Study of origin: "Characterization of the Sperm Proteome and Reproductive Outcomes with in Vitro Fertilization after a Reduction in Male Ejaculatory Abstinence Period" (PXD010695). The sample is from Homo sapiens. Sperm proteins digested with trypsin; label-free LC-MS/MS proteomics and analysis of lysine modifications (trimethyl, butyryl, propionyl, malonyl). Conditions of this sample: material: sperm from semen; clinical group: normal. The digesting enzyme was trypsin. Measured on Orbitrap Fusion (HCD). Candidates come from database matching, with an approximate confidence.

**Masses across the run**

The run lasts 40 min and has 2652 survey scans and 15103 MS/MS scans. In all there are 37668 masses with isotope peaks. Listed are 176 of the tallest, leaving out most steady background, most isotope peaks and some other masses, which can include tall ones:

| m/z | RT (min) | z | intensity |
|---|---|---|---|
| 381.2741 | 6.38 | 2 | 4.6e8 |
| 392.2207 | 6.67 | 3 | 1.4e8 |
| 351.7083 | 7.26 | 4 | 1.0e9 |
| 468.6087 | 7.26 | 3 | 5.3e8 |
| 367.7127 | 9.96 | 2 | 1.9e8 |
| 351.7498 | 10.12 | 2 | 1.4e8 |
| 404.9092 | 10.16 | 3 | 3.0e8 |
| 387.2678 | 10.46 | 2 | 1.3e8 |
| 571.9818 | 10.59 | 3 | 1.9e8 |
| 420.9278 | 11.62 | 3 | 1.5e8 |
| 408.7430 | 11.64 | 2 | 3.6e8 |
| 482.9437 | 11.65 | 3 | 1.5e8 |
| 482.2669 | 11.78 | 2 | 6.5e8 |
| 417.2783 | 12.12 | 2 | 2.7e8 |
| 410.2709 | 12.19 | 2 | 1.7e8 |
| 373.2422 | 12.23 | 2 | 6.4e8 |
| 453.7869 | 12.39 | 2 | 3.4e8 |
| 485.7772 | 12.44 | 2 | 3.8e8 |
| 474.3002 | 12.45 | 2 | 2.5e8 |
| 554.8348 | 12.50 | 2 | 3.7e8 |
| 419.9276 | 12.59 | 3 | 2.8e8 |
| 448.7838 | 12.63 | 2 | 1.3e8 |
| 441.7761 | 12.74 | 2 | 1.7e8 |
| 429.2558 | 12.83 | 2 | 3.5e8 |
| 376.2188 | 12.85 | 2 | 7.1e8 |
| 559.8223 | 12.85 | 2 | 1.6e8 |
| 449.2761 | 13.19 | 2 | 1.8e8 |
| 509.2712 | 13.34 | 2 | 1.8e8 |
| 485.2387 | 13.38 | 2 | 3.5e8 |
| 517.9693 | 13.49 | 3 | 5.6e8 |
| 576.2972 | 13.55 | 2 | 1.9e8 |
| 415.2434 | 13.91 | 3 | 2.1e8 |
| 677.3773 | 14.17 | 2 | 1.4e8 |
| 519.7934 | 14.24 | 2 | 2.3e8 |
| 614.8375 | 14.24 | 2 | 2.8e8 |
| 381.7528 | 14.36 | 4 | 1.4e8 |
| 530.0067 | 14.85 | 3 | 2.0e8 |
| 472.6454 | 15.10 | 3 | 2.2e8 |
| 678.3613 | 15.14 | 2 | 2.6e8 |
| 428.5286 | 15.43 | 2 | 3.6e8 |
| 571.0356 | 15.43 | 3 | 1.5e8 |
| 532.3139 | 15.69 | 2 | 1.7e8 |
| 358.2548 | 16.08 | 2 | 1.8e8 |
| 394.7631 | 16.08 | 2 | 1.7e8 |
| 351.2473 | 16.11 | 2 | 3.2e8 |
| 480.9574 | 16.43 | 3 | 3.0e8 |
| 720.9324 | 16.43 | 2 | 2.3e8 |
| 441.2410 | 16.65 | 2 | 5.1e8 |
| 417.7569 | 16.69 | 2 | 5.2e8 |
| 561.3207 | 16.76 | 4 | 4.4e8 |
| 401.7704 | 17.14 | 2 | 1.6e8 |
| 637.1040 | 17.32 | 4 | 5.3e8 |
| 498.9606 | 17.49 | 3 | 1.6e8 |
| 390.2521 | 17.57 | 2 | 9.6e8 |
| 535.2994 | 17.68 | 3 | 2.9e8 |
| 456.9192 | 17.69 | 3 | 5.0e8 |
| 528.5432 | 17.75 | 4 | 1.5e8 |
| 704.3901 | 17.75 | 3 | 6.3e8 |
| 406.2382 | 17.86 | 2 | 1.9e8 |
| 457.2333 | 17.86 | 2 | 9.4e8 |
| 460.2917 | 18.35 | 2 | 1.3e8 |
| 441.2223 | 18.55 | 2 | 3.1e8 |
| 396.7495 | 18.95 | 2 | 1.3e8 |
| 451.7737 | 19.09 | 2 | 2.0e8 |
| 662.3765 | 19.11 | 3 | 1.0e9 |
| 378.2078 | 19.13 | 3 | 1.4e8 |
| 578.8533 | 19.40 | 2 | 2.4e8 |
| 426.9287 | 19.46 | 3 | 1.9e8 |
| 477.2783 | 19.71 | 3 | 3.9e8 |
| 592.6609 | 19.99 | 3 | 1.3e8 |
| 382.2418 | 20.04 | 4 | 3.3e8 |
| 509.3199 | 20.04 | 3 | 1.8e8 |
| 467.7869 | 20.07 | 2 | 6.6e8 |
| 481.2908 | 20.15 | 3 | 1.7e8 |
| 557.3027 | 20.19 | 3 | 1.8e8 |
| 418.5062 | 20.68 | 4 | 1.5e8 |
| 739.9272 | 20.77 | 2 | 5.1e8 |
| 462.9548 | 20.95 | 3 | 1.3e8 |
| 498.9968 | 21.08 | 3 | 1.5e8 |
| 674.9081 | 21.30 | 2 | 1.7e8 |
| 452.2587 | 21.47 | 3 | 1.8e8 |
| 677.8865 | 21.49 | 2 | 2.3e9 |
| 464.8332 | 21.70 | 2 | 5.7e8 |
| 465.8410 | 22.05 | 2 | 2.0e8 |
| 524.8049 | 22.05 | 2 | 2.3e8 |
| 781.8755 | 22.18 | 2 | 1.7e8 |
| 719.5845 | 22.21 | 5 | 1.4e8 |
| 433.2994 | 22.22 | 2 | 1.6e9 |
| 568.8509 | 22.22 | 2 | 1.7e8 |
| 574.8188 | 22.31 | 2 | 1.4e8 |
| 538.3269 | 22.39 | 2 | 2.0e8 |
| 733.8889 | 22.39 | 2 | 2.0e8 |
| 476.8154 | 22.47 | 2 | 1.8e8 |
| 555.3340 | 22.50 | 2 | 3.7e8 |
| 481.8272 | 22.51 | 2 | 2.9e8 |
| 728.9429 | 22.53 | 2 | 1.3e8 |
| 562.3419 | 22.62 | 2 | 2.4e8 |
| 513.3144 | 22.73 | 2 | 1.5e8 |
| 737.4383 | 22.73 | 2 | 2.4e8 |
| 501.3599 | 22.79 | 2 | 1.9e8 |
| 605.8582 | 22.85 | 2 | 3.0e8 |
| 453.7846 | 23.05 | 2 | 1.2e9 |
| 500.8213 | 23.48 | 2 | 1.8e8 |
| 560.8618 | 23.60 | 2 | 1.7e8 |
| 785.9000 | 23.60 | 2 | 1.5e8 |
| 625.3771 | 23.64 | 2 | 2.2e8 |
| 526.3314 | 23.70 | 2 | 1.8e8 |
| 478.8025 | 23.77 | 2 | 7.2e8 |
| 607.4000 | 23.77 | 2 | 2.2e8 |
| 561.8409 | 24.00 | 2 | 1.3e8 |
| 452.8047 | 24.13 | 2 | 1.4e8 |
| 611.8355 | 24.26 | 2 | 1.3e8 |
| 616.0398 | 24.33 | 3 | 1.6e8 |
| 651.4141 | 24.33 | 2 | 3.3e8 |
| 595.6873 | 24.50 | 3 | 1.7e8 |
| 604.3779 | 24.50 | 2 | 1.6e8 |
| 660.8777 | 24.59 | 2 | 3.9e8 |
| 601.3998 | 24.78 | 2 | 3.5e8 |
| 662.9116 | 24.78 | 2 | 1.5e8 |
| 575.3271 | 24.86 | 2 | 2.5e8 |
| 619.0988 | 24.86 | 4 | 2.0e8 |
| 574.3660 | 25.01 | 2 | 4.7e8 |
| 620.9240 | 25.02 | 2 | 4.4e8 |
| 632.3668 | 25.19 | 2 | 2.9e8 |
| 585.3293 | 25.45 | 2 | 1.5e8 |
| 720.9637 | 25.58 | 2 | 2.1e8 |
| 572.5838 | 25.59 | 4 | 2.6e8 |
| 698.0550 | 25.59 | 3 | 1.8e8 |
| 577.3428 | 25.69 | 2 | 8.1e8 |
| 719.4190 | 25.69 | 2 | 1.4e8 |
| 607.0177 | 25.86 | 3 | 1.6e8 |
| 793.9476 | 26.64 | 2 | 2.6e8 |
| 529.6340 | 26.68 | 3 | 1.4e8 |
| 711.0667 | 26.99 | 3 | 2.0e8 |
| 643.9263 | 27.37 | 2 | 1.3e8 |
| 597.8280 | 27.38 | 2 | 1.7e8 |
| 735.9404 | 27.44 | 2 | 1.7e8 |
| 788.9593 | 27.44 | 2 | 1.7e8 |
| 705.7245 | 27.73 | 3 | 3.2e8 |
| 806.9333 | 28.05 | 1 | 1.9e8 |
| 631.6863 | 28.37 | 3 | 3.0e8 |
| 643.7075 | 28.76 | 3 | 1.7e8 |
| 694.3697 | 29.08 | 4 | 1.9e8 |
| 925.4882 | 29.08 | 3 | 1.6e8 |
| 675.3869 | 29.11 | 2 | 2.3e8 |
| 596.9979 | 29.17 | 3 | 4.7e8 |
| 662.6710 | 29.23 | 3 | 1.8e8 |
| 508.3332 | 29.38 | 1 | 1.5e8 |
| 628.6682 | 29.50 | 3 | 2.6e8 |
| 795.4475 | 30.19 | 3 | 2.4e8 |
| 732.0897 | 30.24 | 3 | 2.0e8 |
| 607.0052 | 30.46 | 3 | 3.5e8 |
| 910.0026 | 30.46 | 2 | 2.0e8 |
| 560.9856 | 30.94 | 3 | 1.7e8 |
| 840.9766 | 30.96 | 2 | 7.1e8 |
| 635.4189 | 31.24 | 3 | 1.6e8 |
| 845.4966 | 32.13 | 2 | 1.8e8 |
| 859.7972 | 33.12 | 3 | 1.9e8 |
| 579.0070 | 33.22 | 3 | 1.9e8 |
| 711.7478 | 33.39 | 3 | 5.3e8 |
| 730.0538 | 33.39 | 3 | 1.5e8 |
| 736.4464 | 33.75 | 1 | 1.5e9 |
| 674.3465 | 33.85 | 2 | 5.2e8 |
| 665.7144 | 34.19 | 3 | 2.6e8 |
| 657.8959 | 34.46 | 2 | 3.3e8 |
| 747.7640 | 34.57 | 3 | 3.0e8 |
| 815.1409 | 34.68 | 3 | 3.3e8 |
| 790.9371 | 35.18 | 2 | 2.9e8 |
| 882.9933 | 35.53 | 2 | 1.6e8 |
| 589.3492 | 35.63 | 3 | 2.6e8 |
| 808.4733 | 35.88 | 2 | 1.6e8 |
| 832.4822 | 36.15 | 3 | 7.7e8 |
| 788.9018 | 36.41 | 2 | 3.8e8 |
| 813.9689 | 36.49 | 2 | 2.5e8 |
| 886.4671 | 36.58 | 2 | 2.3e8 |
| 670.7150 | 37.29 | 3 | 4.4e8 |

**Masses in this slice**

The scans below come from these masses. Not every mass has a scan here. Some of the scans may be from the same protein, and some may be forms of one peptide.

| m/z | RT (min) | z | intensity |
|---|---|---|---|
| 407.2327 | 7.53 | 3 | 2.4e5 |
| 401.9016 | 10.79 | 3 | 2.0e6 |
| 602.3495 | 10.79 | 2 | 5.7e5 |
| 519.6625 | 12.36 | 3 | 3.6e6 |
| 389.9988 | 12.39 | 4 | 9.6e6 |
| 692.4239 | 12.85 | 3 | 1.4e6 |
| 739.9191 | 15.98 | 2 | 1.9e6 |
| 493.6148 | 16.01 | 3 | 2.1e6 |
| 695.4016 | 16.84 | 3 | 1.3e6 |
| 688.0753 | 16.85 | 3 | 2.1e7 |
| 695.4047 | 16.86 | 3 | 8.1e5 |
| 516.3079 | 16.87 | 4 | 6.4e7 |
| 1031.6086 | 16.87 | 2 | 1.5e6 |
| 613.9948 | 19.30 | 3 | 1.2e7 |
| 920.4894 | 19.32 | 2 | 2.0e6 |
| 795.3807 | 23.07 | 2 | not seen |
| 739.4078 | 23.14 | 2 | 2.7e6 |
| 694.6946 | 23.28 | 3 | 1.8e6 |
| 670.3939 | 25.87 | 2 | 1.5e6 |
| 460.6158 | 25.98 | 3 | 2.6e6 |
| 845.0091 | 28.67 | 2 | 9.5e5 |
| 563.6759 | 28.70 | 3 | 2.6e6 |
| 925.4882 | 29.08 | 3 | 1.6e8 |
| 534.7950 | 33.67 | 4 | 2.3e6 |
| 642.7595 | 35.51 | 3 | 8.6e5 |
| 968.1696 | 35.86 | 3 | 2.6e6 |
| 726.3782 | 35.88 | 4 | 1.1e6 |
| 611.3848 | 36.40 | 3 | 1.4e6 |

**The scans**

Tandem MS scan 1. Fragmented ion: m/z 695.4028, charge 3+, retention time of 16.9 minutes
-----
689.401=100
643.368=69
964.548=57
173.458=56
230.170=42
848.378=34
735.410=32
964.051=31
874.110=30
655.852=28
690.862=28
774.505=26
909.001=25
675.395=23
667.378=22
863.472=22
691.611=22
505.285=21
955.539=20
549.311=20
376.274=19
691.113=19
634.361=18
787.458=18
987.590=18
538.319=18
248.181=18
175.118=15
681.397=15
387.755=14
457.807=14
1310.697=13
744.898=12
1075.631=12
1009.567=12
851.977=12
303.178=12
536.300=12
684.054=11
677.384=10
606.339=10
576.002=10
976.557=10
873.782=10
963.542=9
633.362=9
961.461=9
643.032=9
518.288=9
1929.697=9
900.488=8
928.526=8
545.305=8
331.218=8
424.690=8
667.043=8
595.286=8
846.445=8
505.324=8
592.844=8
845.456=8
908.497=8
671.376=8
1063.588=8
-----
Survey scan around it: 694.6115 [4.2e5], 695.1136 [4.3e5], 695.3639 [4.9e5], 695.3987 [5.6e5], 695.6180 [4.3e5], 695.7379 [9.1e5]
Ion assignments:
175.12 → y1+
230.17 → cleaved tag
387.76 → y4++
505.29 → b5++
538.32 → y7++
655.85 → b8++
689.40 → prec-H2O+++
774.51 → y4+
955.54 → b11++
976.56 → y6+
1009.57 → b5+
1075.63 → y7+
1310.70 → b8+
Putative IDs:
- [TMT6plex]-EVGK[TMT6plex]DVSDEK[TMT6plex]LR and a sodium ion in place of a proton (+21.982 Da), position not fixed by the fragments (0.35)
Source protein: Citrate synthase, mitochondrial (CS, O75390), if the peptide is right

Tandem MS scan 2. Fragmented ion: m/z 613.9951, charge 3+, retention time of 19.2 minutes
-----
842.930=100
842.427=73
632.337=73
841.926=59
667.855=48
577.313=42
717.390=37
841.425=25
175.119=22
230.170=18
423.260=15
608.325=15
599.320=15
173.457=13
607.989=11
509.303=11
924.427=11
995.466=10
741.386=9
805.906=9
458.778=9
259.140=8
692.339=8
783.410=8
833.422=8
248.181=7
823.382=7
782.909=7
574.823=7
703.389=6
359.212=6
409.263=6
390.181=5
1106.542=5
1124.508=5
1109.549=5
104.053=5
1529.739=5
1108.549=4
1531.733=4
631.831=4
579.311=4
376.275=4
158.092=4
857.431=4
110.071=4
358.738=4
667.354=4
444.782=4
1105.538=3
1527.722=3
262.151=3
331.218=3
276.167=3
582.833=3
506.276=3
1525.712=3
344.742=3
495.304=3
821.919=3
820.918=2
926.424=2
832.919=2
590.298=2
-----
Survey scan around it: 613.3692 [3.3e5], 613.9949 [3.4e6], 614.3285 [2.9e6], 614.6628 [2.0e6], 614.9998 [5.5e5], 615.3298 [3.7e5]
Ion assignments:
104.05 → imm. M
158.09 → y1-NH3+
175.12 → y1+
230.17 → cleaved tag
259.14 → y2-NH3+
276.17 → y2+
331.22 → a1+
358.74 → b2++
359.21 → b1+
390.18 → y3-NH3+
423.26 → b3++
458.78 → b4++
506.28 → y4+
509.30 → b5++
574.82 → b6++
577.31 → y5+
607.99 → prec-H2O+++
608.33 → prec-NH3+++
632.34 → b7++
667.86 → b8++
692.34 → y6+
717.39 → b9++
741.39 → y11++
782.91 → b10++
783.41 → b10++ iso1
823.38 → y7+
924.43 → y8+
995.47 → y9+
1124.51 → y10+
Putative IDs:
- [TMT6plex]-EK[TMT6plex]EATMDAVMTR (0.99)
Source protein: Cilia- and flagella-associated protein 45 (CFAP45, Q9UL16)

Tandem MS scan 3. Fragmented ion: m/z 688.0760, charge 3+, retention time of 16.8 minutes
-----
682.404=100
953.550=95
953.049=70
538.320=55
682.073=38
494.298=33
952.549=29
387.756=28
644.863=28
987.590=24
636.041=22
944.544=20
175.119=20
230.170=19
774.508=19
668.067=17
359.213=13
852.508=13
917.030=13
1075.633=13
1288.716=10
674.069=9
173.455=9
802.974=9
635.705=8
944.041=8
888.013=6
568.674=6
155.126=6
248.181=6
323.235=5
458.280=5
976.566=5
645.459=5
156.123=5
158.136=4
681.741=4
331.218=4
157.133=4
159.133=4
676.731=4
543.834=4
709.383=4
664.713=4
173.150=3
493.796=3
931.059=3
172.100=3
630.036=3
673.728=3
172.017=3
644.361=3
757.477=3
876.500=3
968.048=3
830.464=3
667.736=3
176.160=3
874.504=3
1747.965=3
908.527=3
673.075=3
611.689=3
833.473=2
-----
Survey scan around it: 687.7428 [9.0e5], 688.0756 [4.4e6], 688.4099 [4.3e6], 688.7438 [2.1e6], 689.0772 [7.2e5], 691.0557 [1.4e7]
Ion assignments:
175.12 → y1+
230.17 → cleaved tag
323.24 → y3++
331.22 → a1+
359.21 → b1+
387.76 → y4++
458.28 → b2+
494.30 → b5++
538.32 → y7++
543.83 → b6++
568.67 → y11+++
644.86 → b8++
645.46 → y3+
682.07 → prec-H2O+++
682.40 → prec-NH3+++
709.38 → b9++
757.48 → y4-NH3+
774.51 → y4+
802.97 → y10++
852.51 → y11++
888.01 → b10++
976.57 → y6+
987.59 → b5+
1075.63 → y7+
1288.72 → b8+
Putative IDs:
- [TMT6plex]-EVGK[TMT6plex]DVSDEK[TMT6plex]LR (0.99)
Source protein: Citrate synthase, mitochondrial (CS, O75390)

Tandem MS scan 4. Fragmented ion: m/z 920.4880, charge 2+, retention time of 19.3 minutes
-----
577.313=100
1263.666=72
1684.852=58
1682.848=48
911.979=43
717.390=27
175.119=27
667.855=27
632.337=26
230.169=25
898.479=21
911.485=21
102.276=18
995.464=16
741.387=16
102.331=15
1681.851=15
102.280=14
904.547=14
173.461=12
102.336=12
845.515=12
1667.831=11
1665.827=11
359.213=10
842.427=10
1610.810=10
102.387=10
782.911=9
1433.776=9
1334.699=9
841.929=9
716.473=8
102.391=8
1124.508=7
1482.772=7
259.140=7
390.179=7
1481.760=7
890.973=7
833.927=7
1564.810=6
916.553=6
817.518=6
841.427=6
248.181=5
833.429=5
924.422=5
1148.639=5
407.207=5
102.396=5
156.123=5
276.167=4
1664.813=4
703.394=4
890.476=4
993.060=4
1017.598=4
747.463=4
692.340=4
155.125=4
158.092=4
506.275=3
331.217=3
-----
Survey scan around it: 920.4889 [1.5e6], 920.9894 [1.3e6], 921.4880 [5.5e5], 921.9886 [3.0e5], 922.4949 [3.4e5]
The same neutral mass as scan 2, in a different charge state and at about the same time. Shared peaks include that scan's y2+, y4+, y5+, y6+, y8+, y9+, y10+ and y11++.
Ion assignments:
158.09 → y1-NH3+
175.12 → y1+
230.17 → cleaved tag
259.14 → y2-NH3+
276.17 → y2+
331.22 → a1+
359.21 → b1+
390.18 → y3-NH3+
407.21 → y3+
506.28 → y4+
577.31 → y5+
632.34 → b7++
667.86 → b8++
692.34 → y6+
716.47 → b2+
717.39 → b9++
741.39 → y11++
782.91 → b10++
817.52 → a3+
833.43 → b11++
833.93 → b11++ iso1
845.52 → b3+
911.49 → prec-H2O++
911.98 → prec-NH3++
916.55 → b4+
924.42 → y8+
995.46 → y9+
1017.60 → b5+
1124.51 → y10+
1148.64 → b6+
1263.67 → b7+
1334.70 → b8+
1433.78 → b9+
1481.76 → y11+
1482.77 → y11+ iso1
1564.81 → b10+
Putative IDs:
- [TMT6plex]-EK[TMT6plex]EATMDAVMTR (0.99)
Source protein: Cilia- and flagella-associated protein 45 (CFAP45, Q9UL16)

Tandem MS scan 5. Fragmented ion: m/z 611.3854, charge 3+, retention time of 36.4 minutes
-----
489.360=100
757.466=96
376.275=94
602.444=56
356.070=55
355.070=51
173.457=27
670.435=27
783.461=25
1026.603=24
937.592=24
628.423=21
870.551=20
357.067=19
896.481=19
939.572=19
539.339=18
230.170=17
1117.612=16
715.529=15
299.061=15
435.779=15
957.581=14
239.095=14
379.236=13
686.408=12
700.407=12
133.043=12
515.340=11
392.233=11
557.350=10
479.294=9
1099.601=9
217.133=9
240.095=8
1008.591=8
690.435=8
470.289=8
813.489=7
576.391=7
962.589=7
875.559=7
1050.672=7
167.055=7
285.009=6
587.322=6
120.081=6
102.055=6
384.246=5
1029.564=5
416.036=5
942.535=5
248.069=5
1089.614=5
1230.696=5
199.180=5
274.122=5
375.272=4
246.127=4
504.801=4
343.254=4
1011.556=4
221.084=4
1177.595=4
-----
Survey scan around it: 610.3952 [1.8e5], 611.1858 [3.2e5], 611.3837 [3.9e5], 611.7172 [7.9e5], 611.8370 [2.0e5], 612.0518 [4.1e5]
Ion assignments:
102.06 → imm. E
133.04 → imm. C(cam)
230.17 → cleaved tag
246.13 → int(C[Carbamidomethyl]L-CO)
248.07 → int(SC[Carbamidomethyl])
274.12 → int(C[Carbamidomethyl]L)
343.25 → b1+
376.28 → y1+
489.36 → y2+
515.34 → b3+
602.44 → y3+
628.42 → b4+
715.53 → y4+
757.47 → b5+
870.55 → b6+
875.56 → y5+
939.57 → b7-H2O+
957.58 → b7+
962.59 → y6+
1089.61 → a8+
1099.60 → b8-H2O+
1117.61 → b8+
1230.70 → b9+
Putative IDs:
- [TMT6plex]-LATLELSC[Carbamidomethyl]LLLK[TMT6plex] (0.99)
Source protein: Protein CLEC16A (CLEC16A, Q2KHT3)
Likely also present: [TMT6plex]-LEDILESINSIK[TMT6plex], charge 3, m/z 611.36; its peaks: y3+ 576.39, b3+ 587.32, y4+ 690.44, b4+ 700.41, b5+ 813.49, b6+ 942.54, b7+ 1029.56

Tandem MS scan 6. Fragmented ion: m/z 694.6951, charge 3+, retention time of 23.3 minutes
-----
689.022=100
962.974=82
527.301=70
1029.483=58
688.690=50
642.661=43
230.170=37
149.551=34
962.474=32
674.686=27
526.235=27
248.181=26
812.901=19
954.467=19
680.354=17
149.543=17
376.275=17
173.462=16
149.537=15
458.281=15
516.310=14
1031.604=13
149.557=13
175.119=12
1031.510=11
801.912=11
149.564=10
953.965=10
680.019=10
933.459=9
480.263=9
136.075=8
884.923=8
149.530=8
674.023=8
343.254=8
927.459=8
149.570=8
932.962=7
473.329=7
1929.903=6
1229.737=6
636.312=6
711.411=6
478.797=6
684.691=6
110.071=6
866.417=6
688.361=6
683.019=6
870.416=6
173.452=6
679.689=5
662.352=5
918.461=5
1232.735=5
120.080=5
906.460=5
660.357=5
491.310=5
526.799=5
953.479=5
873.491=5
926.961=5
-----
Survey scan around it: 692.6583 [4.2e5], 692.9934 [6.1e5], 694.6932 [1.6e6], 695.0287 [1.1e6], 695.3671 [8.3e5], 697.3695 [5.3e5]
Ion assignments:
136.08 → imm. Y
175.12 → y1+
230.17 → cleaved tag
343.25 → b1+
458.28 → b2+
527.30 → b5++
636.31 → y6+
688.69 → prec-H2O+++
689.02 → prec-NH3+++
812.90 → y12++
866.42 → y8+
870.42 → y13++
1029.48 → y9+
Putative IDs:
- [TMT6plex]-IDK[TMT6plex]TDYMVGSYGPR, carrying a sodium ion in place of a proton (+21.982 Da) at an undetermined site (0.40)
Source protein: Rho GDP-dissociation inhibitor 1 (ARHGDIA, P52565), if the peptide is right

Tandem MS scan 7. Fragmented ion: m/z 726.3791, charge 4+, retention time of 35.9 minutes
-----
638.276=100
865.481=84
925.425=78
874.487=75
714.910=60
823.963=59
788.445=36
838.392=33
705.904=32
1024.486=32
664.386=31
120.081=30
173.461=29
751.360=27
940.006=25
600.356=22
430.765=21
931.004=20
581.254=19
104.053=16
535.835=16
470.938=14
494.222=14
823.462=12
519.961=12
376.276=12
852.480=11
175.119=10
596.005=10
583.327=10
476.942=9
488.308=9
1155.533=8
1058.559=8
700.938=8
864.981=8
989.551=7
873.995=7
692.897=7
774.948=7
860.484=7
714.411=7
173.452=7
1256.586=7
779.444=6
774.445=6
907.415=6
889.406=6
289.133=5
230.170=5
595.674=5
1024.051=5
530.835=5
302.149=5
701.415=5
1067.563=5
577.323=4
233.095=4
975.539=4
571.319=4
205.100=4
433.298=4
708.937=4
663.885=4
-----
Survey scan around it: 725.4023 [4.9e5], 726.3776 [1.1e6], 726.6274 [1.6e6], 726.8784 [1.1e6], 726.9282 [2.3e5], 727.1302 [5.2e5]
Ion assignments:
104.05 → imm. M
120.08 → imm. F
175.12 → y1+
205.10 → int(TM-CO)
230.17 → cleaved tag
233.10 → int(TM)
289.13 → y2-NH3+
430.77 → b4++
494.22 → y4+
535.84 → b6++
581.25 → y5+
600.36 → b7++
638.28 → y6+
664.39 → b8++
705.90 → b9-H2O++
714.91 → b9++
751.36 → y7+
779.44 → b10-H2O++
788.45 → b10++
823.96 → b11++
838.39 → y8+
865.48 → b12-H2O++
874.49 → b12++
907.42 → y9-H2O+
925.43 → y9+
931.00 → b13-H2O++
940.01 → b13++
1024.05 → b15-H2O++
1024.49 → y10+
1067.56 → b16-H2O++
1155.53 → y11+
1256.59 → y12+
Putative IDs:
- [TMT6plex]-GSEK[TMT6plex]PLEQTFATMVSSLGSGMMR (0.99)
Source protein: Phosphatidylinositol-3-phosphatase SAC1 (SACM1L, Q9NTJ5)

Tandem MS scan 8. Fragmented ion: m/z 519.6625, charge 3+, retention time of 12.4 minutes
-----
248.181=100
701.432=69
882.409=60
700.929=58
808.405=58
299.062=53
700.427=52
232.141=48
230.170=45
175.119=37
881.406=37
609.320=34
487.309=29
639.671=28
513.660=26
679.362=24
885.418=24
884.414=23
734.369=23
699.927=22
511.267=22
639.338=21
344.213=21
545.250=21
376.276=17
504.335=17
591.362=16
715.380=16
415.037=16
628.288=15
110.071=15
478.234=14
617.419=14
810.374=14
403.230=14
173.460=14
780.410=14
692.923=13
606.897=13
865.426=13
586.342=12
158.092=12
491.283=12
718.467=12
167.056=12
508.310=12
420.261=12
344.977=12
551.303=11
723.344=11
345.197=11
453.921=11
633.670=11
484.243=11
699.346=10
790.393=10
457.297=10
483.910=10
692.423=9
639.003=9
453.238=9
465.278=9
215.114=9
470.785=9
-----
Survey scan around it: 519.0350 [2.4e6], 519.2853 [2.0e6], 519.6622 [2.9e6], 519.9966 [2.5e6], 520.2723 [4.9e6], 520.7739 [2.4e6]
Ion assignments:
110.07 → imm. H
230.17 → cleaved tag
345.20 → b1+
376.28 → y1+
420.26 → b3++
470.79 → b4++
487.31 → y2-NH3+
504.34 → y2+
513.66 → prec-H2O+++
591.36 → b6++
606.90 → y6++
617.42 → y3+
718.47 → y4+
Putative IDs:
- [TMT6plex]-DK[TMT6plex]HTLQK[TMT6plex] (0.70)
- [TMT6plex]-DHK[TMT6plex]TIQK[TMT6plex] (0.25)
Another sequence also explains some of the peaks.
Source protein: Cilia- and flagella-associated protein 45 (CFAP45, Q9UL16), if the peptide is right

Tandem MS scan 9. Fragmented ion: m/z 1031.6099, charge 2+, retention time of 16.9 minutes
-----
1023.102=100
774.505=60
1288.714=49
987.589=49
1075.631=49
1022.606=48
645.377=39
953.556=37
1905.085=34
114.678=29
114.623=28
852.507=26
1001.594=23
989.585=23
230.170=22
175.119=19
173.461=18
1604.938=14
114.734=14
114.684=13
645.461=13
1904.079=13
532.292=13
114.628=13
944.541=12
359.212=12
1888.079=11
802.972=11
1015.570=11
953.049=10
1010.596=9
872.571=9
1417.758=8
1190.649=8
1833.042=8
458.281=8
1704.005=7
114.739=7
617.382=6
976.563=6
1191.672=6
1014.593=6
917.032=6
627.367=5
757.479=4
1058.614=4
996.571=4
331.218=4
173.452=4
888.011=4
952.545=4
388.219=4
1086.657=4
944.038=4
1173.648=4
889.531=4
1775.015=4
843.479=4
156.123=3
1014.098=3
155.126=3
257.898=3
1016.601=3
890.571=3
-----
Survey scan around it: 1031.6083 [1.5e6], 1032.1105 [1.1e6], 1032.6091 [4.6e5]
Same neutral mass as scan 3, in a different charge state and at about the same time. The peaks in common include scan 3's b10++, y1+, y3+, y4+, y6+, y7+, y10++ and y11++.
Ion assignments:
175.12 → y1+
230.17 → cleaved tag
331.22 → a1+
359.21 → b1+
458.28 → b2+
645.46 → y3+
757.48 → y4-NH3+
774.51 → y4+
802.97 → y10++
852.51 → y11++
888.01 → b10++
889.53 → y5+
976.56 → y6+
987.59 → b5+
1022.61 → prec-H2O++
1023.10 → prec-NH3++
1058.61 → y7-NH3+
1075.63 → y7+
1086.66 → b6+
1190.65 → y8+
1288.71 → b8+
1417.76 → b9+
1604.94 → y10+
1704.01 → y11+
1775.02 → b10+
Putative IDs:
- [TMT6plex]-EVGK[TMT6plex]DVSDEK[TMT6plex]LR (0.99)
Source protein: Citrate synthase, mitochondrial (CS, O75390)

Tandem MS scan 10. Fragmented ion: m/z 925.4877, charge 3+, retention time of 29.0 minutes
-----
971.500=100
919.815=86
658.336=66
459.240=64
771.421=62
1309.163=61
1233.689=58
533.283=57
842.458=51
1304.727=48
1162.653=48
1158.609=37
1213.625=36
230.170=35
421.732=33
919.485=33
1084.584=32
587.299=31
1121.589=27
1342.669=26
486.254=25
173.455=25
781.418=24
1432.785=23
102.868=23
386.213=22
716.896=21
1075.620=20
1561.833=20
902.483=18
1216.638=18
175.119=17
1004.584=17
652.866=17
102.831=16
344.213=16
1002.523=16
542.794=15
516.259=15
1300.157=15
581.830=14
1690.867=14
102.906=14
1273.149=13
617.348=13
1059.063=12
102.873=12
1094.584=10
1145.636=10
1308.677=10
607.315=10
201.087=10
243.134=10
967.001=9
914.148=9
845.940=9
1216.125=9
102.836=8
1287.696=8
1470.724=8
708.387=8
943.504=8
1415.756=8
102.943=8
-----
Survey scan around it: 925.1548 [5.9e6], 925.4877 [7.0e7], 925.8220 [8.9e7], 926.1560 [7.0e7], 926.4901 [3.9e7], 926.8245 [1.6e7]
Ion assignments: -
Putative IDs: unknown

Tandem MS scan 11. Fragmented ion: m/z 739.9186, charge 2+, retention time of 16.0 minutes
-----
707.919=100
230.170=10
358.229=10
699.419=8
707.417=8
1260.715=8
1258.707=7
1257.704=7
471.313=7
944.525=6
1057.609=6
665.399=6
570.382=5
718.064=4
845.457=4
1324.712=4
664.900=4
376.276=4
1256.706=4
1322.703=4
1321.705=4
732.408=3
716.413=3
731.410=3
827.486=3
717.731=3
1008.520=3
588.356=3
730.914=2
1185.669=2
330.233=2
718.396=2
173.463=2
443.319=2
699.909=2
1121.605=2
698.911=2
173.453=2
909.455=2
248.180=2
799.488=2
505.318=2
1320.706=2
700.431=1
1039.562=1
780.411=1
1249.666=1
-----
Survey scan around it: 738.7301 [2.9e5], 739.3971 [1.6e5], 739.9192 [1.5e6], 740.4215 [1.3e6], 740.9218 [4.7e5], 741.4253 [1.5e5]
Ion assignments:
230.17 → cleaved tag
330.23 → a1+
358.23 → b1+
376.28 → y1+
443.32 → a2+
471.31 → b2+
505.32 → y2+
570.38 → b3+
588.36 → y3-CH4SO+
699.42 → b4+
707.92 → prec-CH4SO++
716.41 → y4-CH4SO+
730.91 → prec-H2O++
731.41 → prec-NH3++
780.41 → y4+
799.49 → a5+
827.49 → b5+
845.46 → y5-CH4SO+
909.46 → y5+
944.53 → y6-CH4SO+
1008.52 → y6+
1039.56 → b7-CH4SO+
1057.61 → y7-CH4SO+
1121.61 → y7+
Putative IDs:
- [TMT6plex]-QIVEQM[Oxidation]EK[TMT6plex] (0.99)
Source protein: Cilia- and flagella-associated protein 45 (CFAP45, Q9UL16)

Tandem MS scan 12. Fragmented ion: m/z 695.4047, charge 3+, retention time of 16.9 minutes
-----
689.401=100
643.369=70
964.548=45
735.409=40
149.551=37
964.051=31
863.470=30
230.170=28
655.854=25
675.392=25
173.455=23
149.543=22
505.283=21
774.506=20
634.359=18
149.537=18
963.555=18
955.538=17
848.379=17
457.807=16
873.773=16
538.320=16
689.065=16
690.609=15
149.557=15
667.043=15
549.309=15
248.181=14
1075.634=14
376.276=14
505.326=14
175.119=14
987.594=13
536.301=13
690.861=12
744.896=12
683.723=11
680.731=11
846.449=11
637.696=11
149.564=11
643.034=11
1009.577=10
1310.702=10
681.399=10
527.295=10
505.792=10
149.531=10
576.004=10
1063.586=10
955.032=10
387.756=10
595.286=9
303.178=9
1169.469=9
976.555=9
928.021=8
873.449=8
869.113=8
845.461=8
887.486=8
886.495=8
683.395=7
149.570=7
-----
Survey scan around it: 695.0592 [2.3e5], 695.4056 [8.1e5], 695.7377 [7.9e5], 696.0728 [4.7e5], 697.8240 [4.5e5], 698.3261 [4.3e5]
Ion assignments: -
Putative IDs: no reliable match

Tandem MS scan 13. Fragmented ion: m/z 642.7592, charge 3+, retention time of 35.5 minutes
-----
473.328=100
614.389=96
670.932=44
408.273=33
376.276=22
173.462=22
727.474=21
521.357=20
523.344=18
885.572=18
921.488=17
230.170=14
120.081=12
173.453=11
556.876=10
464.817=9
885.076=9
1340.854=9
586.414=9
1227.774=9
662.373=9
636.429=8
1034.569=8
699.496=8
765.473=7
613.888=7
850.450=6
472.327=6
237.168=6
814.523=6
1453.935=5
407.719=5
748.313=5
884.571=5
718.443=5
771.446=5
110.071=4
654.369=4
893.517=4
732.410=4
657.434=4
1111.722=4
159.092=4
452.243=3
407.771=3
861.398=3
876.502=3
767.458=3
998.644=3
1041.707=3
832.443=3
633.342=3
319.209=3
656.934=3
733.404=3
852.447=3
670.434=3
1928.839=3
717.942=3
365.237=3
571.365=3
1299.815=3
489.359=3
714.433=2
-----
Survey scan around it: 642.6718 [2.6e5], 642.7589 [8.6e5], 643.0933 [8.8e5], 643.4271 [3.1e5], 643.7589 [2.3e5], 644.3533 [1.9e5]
Ion assignments:
230.17 → cleaved tag
237.17 → y2++
376.28 → y1+
408.27 → b3++
464.82 → b4++
473.33 → y2+
521.36 → b5++
556.88 → b6++
586.41 → y3+
613.89 → y9++
614.39 → b7++
670.93 → b8++
699.50 → y4+
727.47 → b9++
814.52 → y5+
998.64 → y7+
1041.71 → b5+
1111.72 → y8+
1227.77 → b7+
1340.85 → b8+
1453.94 → b9+
Putative IDs:
- [TMT6plex]-LK[TMT6plex]DILADLIPK[TMT6plex] (0.99)
Source protein: Citrate synthase, mitochondrial (CS, O75390)

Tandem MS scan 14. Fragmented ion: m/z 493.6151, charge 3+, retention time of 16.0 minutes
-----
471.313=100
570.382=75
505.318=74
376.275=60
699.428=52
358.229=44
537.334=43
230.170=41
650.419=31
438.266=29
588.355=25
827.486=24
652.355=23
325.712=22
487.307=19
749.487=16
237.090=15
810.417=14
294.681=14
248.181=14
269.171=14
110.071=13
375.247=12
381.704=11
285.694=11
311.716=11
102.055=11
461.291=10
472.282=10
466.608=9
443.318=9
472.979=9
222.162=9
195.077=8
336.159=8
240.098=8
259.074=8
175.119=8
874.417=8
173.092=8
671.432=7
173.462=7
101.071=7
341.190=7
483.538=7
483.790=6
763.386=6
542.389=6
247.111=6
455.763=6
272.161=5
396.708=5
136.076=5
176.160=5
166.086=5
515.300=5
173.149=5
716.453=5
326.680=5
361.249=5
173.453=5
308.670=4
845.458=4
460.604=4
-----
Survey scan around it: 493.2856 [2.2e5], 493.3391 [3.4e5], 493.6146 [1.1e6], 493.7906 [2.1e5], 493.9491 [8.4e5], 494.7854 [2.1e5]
Same neutral mass as scan 11, in a different charge state and at about the same time. The peaks in common include scan 11's b1+, b2+, b3+, b4+, b5+, y1+ and y2+.
Ion assignments:
101.07 → imm. Q
102.06 → imm. E
230.17 → cleaved tag
294.68 → y3-CH4SO++
326.68 → y3++
358.23 → b1+
376.28 → y1+
381.70 → y4-H2O++
443.32 → a2+
471.31 → b2+
472.28 → prec-CH4SO+++
487.31 → y2-H2O+
505.32 → y2+
542.39 → a3+
570.38 → b3+
588.36 → y3-CH4SO+
652.36 → y3+
671.43 → a4+
699.43 → b4+
763.39 → y4-NH3+
827.49 → b5+
845.46 → y5-CH4SO+
Putative IDs:
- [TMT6plex]-QIVEQM[Oxidation]EK[TMT6plex] (0.99)
Source protein: Cilia- and flagella-associated protein 45 (CFAP45, Q9UL16)

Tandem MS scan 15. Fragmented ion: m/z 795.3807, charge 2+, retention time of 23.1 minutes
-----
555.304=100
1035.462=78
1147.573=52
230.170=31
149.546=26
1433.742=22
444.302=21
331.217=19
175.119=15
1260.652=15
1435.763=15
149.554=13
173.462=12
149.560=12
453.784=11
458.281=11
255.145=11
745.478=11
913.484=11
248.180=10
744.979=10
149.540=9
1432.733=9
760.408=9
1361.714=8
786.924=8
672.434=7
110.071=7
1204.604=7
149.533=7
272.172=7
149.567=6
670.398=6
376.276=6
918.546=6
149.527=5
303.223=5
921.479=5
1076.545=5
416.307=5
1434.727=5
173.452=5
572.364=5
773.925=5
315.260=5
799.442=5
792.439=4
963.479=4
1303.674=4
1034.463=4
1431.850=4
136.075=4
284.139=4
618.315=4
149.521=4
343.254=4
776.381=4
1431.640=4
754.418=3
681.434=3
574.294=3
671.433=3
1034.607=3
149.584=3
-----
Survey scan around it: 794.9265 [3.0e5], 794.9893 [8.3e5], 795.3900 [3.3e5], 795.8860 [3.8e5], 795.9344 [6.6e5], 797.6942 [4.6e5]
Ion assignments:
175.12 → y1+
230.17 → cleaved tag
255.15 → y2-NH3+
272.17 → y2+
315.26 → a1+
343.25 → b1+
458.28 → b2+
555.30 → y4+
618.32 → b3+
776.38 → b5+
1035.46 → b8+
Putative IDs:
- [TMT6plex]-LDC[Carbamidomethyl]SASGDPWPR (0.99)
Source protein: Matrix-remodeling-associated protein 5 (MXRA5, Q9NR99)

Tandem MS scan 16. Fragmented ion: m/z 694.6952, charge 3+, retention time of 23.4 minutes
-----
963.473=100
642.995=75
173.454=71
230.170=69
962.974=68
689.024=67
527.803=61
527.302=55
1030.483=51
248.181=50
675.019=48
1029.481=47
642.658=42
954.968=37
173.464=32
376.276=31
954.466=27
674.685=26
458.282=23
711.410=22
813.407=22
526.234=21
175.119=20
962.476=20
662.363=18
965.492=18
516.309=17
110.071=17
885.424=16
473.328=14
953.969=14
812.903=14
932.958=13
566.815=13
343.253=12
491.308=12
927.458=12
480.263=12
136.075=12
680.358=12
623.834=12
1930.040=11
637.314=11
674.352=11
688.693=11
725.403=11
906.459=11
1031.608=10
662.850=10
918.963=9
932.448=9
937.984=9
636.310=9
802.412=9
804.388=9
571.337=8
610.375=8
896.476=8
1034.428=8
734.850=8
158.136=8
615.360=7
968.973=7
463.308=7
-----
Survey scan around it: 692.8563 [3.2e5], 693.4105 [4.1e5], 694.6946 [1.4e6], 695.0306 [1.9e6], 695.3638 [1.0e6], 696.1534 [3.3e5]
Ion assignments: -
Putative IDs: none found

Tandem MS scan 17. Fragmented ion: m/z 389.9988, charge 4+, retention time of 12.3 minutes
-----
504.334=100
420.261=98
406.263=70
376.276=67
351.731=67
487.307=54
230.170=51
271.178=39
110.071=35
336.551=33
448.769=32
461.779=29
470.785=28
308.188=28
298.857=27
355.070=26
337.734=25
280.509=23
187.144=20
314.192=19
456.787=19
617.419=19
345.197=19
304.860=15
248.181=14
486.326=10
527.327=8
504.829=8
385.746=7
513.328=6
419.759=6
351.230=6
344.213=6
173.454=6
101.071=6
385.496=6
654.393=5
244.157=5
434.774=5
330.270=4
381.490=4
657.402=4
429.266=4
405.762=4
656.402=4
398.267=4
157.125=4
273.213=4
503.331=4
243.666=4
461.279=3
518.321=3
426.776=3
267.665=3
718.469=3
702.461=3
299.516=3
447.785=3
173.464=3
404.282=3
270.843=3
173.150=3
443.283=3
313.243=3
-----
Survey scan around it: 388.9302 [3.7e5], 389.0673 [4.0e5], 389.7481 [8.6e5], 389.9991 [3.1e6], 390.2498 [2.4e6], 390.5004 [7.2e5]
Ion assignments:
101.07 → imm. Q
110.07 → imm. H
230.17 → cleaved tag
244.16 → y2-NH3++
280.51 → b3+++
314.19 → b4+++
345.20 → b1+
351.73 → b2++
376.28 → y1+
385.50 → prec-H2O++++
385.75 → prec-NH3++++
420.26 → b3++
461.78 → b4-H2O++
470.79 → b4++
486.33 → y2-H2O+
487.31 → y2-NH3+
504.33 → y2+
518.32 → b5-H2O++
527.33 → b5++
617.42 → y3+
702.46 → b2+
718.47 → y4+
Putative IDs:
- [TMT6plex]-DK[TMT6plex]HTLQK[TMT6plex] (0.98)
Source protein: Cilia- and flagella-associated protein 45 (CFAP45, Q9UL16)

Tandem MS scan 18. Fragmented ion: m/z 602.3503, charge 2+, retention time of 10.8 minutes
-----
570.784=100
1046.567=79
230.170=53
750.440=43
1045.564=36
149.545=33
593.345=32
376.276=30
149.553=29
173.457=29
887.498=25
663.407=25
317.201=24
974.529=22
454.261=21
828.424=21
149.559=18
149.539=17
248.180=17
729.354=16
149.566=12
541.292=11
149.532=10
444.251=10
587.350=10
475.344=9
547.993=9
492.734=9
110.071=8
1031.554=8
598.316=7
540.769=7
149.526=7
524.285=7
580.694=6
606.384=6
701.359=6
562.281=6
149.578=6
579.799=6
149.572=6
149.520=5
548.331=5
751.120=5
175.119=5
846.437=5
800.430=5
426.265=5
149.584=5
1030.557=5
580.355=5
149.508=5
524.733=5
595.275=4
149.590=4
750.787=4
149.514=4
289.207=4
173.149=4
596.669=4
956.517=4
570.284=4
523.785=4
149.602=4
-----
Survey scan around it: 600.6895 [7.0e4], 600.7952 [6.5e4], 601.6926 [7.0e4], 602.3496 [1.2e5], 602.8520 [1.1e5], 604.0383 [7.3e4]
Ion assignments:
110.07 → imm. H
230.17 → cleaved tag
289.21 → a1+
317.20 → b1+
376.28 → y1+
426.27 → a2+
444.25 → y6++
454.26 → b2+
475.34 → y2+
541.29 → b3+
593.35 → prec-H2O++
598.32 → b4+
606.38 → y3+
663.41 → y4+
701.36 → a5+
729.35 → b5+
750.44 → y5+
800.43 → a6+
828.42 → b6+
887.50 → y6+
Putative IDs:
- [TMT6plex]-SHSGMVK[TMT6plex] (0.99)
Source protein: Golgi-resident adenosine 3',5'-bisphosphate 3'-phosphatase (BPNT2, Q9NX62)

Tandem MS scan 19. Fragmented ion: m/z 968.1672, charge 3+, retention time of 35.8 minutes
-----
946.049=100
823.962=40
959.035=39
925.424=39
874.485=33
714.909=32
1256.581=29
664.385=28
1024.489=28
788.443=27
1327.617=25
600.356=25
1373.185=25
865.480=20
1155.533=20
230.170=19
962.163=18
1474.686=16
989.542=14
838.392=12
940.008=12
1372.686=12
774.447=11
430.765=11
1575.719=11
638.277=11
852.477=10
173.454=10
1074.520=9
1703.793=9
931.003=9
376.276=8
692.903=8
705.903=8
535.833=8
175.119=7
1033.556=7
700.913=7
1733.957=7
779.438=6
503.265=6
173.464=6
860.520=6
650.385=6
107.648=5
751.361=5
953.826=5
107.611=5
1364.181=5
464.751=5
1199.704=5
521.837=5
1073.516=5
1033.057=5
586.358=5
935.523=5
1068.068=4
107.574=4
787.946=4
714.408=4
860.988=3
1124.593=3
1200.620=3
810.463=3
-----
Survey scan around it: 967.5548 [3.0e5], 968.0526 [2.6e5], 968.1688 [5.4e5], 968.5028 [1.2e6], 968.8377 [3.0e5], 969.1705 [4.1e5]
Same neutral mass as scan 7, in a different charge state and at about the same time. Shared peaks include scan 7's y1+, y6+, y7+, y8+, y9+, y10+, y11+ and y12+.
Ion assignments:
175.12 → y1+
230.17 → cleaved tag
430.77 → b4++
503.27 → b3+
535.83 → b6++
600.36 → b7++
638.28 → y6+
664.39 → b8++
705.90 → b9-H2O++
714.91 → b9++
751.36 → y7+
779.44 → b10-H2O++
788.44 → b10++
823.96 → b11++
838.39 → y8+
860.52 → b4+
865.48 → b12-H2O++
874.49 → b12++
925.42 → y9+
931.00 → b13-H2O++
940.01 → b13++
962.16 → prec-H2O+++
989.54 → b14++
1024.49 → y10+
1033.06 → b15++
1033.56 → b15++ iso1
1068.07 → b16-NH3++
1124.59 → b17-NH3++
1155.53 → y11+
1199.70 → b7+
1200.62 → y20++
1256.58 → y12+
1327.62 → y13+
1474.69 → y14+
1703.79 → y16+
Putative IDs:
- [TMT6plex]-GSEK[TMT6plex]PLEQTFATMVSSLGSGMMR (0.99)
Source protein: Phosphatidylinositol-3-phosphatase SAC1 (SACM1L, Q9NTJ5)

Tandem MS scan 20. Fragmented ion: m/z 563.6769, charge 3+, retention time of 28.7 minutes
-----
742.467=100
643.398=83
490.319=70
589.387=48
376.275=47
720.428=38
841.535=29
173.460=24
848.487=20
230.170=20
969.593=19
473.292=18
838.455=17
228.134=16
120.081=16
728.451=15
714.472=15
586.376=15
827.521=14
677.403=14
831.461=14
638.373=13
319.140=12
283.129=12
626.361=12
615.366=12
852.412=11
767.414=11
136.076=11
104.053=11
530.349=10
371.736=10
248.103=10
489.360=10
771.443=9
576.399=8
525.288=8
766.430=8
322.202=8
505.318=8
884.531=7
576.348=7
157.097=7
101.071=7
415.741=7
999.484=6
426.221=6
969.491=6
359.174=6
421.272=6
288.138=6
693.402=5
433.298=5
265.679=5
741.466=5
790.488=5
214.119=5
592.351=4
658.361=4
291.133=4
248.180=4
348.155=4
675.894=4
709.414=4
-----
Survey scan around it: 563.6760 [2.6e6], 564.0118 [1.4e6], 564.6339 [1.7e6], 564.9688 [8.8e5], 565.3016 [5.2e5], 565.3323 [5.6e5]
Ion assignments:
101.07 → imm. Q
104.05 → imm. M
157.10 → int(GV)
214.12 → int(VN)
228.13 → int(VQ)
230.17 → cleaved tag
359.17 → int(VQM)
376.28 → y1+
473.29 → b3+
490.32 → y2+
586.38 → b4+
589.39 → y3+
643.40 → b5+
693.40 → y11-NH3++
714.47 → a6+
720.43 → y4+
742.47 → b6+
831.46 → y5-NH3+
841.54 → b7+
848.49 → y5+
969.59 → b8+
Putative IDs:
- [TMT6plex]-GSVIGVVQMVNK[TMT6plex] (0.99)
Source protein: cAMP and cAMP-inhibited cGMP 3',5'-cyclic phosphodiesterase 10A (PDE10A, Q9Y233)

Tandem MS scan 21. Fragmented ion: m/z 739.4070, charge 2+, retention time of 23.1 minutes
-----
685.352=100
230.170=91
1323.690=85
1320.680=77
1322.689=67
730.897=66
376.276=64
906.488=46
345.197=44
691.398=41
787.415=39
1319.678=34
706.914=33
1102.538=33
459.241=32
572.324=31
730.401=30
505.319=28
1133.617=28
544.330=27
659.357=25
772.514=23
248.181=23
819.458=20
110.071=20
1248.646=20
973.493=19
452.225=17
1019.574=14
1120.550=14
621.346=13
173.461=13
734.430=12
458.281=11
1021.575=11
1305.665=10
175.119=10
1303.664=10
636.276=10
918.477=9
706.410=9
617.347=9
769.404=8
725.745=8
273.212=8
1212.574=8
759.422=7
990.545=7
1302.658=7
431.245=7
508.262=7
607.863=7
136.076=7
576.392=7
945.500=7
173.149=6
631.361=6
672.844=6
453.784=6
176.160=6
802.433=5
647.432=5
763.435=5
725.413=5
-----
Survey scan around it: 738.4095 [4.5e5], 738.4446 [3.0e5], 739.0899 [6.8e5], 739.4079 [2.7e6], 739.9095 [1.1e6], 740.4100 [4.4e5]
Ion assignments:
230.17 → cleaved tag
345.20 → b1+
376.28 → y1+
431.25 → a2+
459.24 → b2+
505.32 → y2+
544.33 → a3+
572.32 → b3+
631.36 → a4+
659.36 → b4+
691.40 → y3+
730.40 → prec-H2O++
730.90 → prec-NH3++
759.42 → a5+
769.40 → b5-H2O+
787.42 → b5+
802.43 → y4-NH3+
819.46 → y4+
906.49 → y5+
945.50 → a6+
973.49 → b6+
1019.57 → y6+
1102.54 → b7+
1133.62 → y7+
Putative IDs:
- [TMT6plex]-DNLSQWEK[TMT6plex] (0.99)
Source protein: cAMP and cAMP-inhibited cGMP 3',5'-cyclic phosphodiesterase 10A (PDE10A, Q9Y233)

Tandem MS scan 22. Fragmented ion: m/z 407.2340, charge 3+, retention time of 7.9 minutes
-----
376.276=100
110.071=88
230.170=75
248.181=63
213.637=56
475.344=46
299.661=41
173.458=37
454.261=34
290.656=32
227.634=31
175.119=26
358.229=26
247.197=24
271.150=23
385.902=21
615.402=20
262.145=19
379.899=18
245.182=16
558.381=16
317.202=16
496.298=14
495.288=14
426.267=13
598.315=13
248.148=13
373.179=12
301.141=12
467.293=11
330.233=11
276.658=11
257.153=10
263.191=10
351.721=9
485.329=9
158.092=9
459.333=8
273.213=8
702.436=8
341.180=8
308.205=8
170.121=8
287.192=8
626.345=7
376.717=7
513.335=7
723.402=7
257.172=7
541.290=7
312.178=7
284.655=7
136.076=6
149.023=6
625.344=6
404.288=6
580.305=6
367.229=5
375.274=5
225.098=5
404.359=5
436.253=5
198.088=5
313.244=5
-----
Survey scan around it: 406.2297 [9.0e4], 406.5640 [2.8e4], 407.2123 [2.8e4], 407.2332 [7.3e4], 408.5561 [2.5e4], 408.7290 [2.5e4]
Against scan 18, the neutral mass is about 15.99 Da heavier. Shared peaks include scan 18's b1+, b2+, b3+, b4+, y1+ and y2+.
Ion assignments:
110.07 → imm. H
225.10 → int(HS)
227.63 → b2++
230.17 → cleaved tag
262.15 → b3-H2O++
271.15 → b3++
290.66 → b4-H2O++
299.66 → b4++
317.20 → b1+
373.18 → b5++
376.28 → y1+
385.90 → prec-CH4SO+++
426.27 → a2+
436.25 → b2-H2O+
454.26 → b2+
475.34 → y2+
541.29 → b3+
558.38 → y3-CH4SO+
580.31 → b4-H2O+
598.32 → b4+
615.40 → y4-CH4SO+
702.44 → y5-CH4SO+
Putative IDs:
- [TMT6plex]-SHSGM[Oxidation]VK[TMT6plex] (0.99)
Source protein: Golgi-resident adenosine 3',5'-bisphosphate 3'-phosphatase (BPNT2, Q9NX62)

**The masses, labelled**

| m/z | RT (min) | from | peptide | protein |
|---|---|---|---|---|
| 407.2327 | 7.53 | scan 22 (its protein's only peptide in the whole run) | [TMT6plex]-SHSGM[Oxidation]VK[TMT6plex] | BPNT2 (rests on one peptide) |
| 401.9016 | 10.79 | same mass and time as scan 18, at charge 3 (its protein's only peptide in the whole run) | [TMT6plex]-SHSGMVK[TMT6plex] | BPNT2 (rests on one peptide) |
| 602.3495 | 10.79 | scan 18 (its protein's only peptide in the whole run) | [TMT6plex]-SHSGMVK[TMT6plex] | BPNT2 (rests on one peptide) |
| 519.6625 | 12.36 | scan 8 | [TMT6plex]-DK[TMT6plex]HTLQK[TMT6plex] (uncertain) | CFAP45, if the peptide is right |
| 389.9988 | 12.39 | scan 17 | [TMT6plex]-DK[TMT6plex]HTLQK[TMT6plex] | CFAP45 |
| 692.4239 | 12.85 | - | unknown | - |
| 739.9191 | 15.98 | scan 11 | [TMT6plex]-QIVEQM[Oxidation]EK[TMT6plex] | CFAP45 |
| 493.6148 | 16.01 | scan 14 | [TMT6plex]-QIVEQM[Oxidation]EK[TMT6plex] | CFAP45 |
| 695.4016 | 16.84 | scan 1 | [TMT6plex]-EVGK[TMT6plex]DVSDEK[TMT6plex]LR, carrying a sodium ion in place of a proton (+21.982 Da) at an undetermined site (only a guess) | CS, if the peptide is right |
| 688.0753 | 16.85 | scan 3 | [TMT6plex]-EVGK[TMT6plex]DVSDEK[TMT6plex]LR | CS |
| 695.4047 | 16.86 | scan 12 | unknown | - |
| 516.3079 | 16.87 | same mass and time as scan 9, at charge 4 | [TMT6plex]-EVGK[TMT6plex]DVSDEK[TMT6plex]LR | CS |
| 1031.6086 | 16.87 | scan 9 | [TMT6plex]-EVGK[TMT6plex]DVSDEK[TMT6plex]LR | CS |
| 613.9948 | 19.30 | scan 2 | [TMT6plex]-EK[TMT6plex]EATMDAVMTR | CFAP45 |
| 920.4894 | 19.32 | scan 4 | [TMT6plex]-EK[TMT6plex]EATMDAVMTR | CFAP45 |
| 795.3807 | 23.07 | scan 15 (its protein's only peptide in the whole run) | [TMT6plex]-LDC[Carbamidomethyl]SASGDPWPR | MXRA5 (rests on one peptide) |
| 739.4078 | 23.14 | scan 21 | [TMT6plex]-DNLSQWEK[TMT6plex] | PDE10A |
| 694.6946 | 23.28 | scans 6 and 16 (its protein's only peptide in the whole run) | [TMT6plex]-IDK[TMT6plex]TDYMVGSYGPR with a sodium ion in place of a proton (+21.982 Da); the site is not settled (only a guess) | ARHGDIA, if the peptide is right (rests on one peptide) |
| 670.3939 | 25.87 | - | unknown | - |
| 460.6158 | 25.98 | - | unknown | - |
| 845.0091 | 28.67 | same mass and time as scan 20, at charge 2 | [TMT6plex]-GSVIGVVQMVNK[TMT6plex] | PDE10A |
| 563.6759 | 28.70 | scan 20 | [TMT6plex]-GSVIGVVQMVNK[TMT6plex] | PDE10A |
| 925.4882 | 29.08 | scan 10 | unknown | - |
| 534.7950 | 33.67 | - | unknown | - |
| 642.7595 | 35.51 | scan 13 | [TMT6plex]-LK[TMT6plex]DILADLIPK[TMT6plex] | CS |
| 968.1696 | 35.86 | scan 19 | [TMT6plex]-GSEK[TMT6plex]PLEQTFATMVSSLGSGMMR | SACM1L |
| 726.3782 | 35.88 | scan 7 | [TMT6plex]-GSEK[TMT6plex]PLEQTFATMVSSLGSGMMR | SACM1L |
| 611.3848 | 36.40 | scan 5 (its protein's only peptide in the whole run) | [TMT6plex]-LATLELSC[Carbamidomethyl]LLLK[TMT6plex] | CLEC16A (rests on one peptide) |

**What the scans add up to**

- Scans 2, 4, 11, 14 and 17: 3 peptides of Cilia- and flagella-associated protein 45 (CFAP45, Q9UL16). These scans cover residues 59-65, 134-145 and 260-267 of its 551 residues. Scan 8 may belong here too.
- Scans 3, 9 and 13: 2 peptides of Citrate synthase, mitochondrial (CS, O75390). These scans cover residues 33-43 and 318-329 of its 466 residues. Scan 1 may belong here too.
- Scans 20 and 21: 2 peptides of cAMP and cAMP-inhibited cGMP 3',5'-cyclic phosphodiesterase 10A (PDE10A, Q9Y233). These scans cover residues 652-663 and 1023-1030 of its 1055 residues.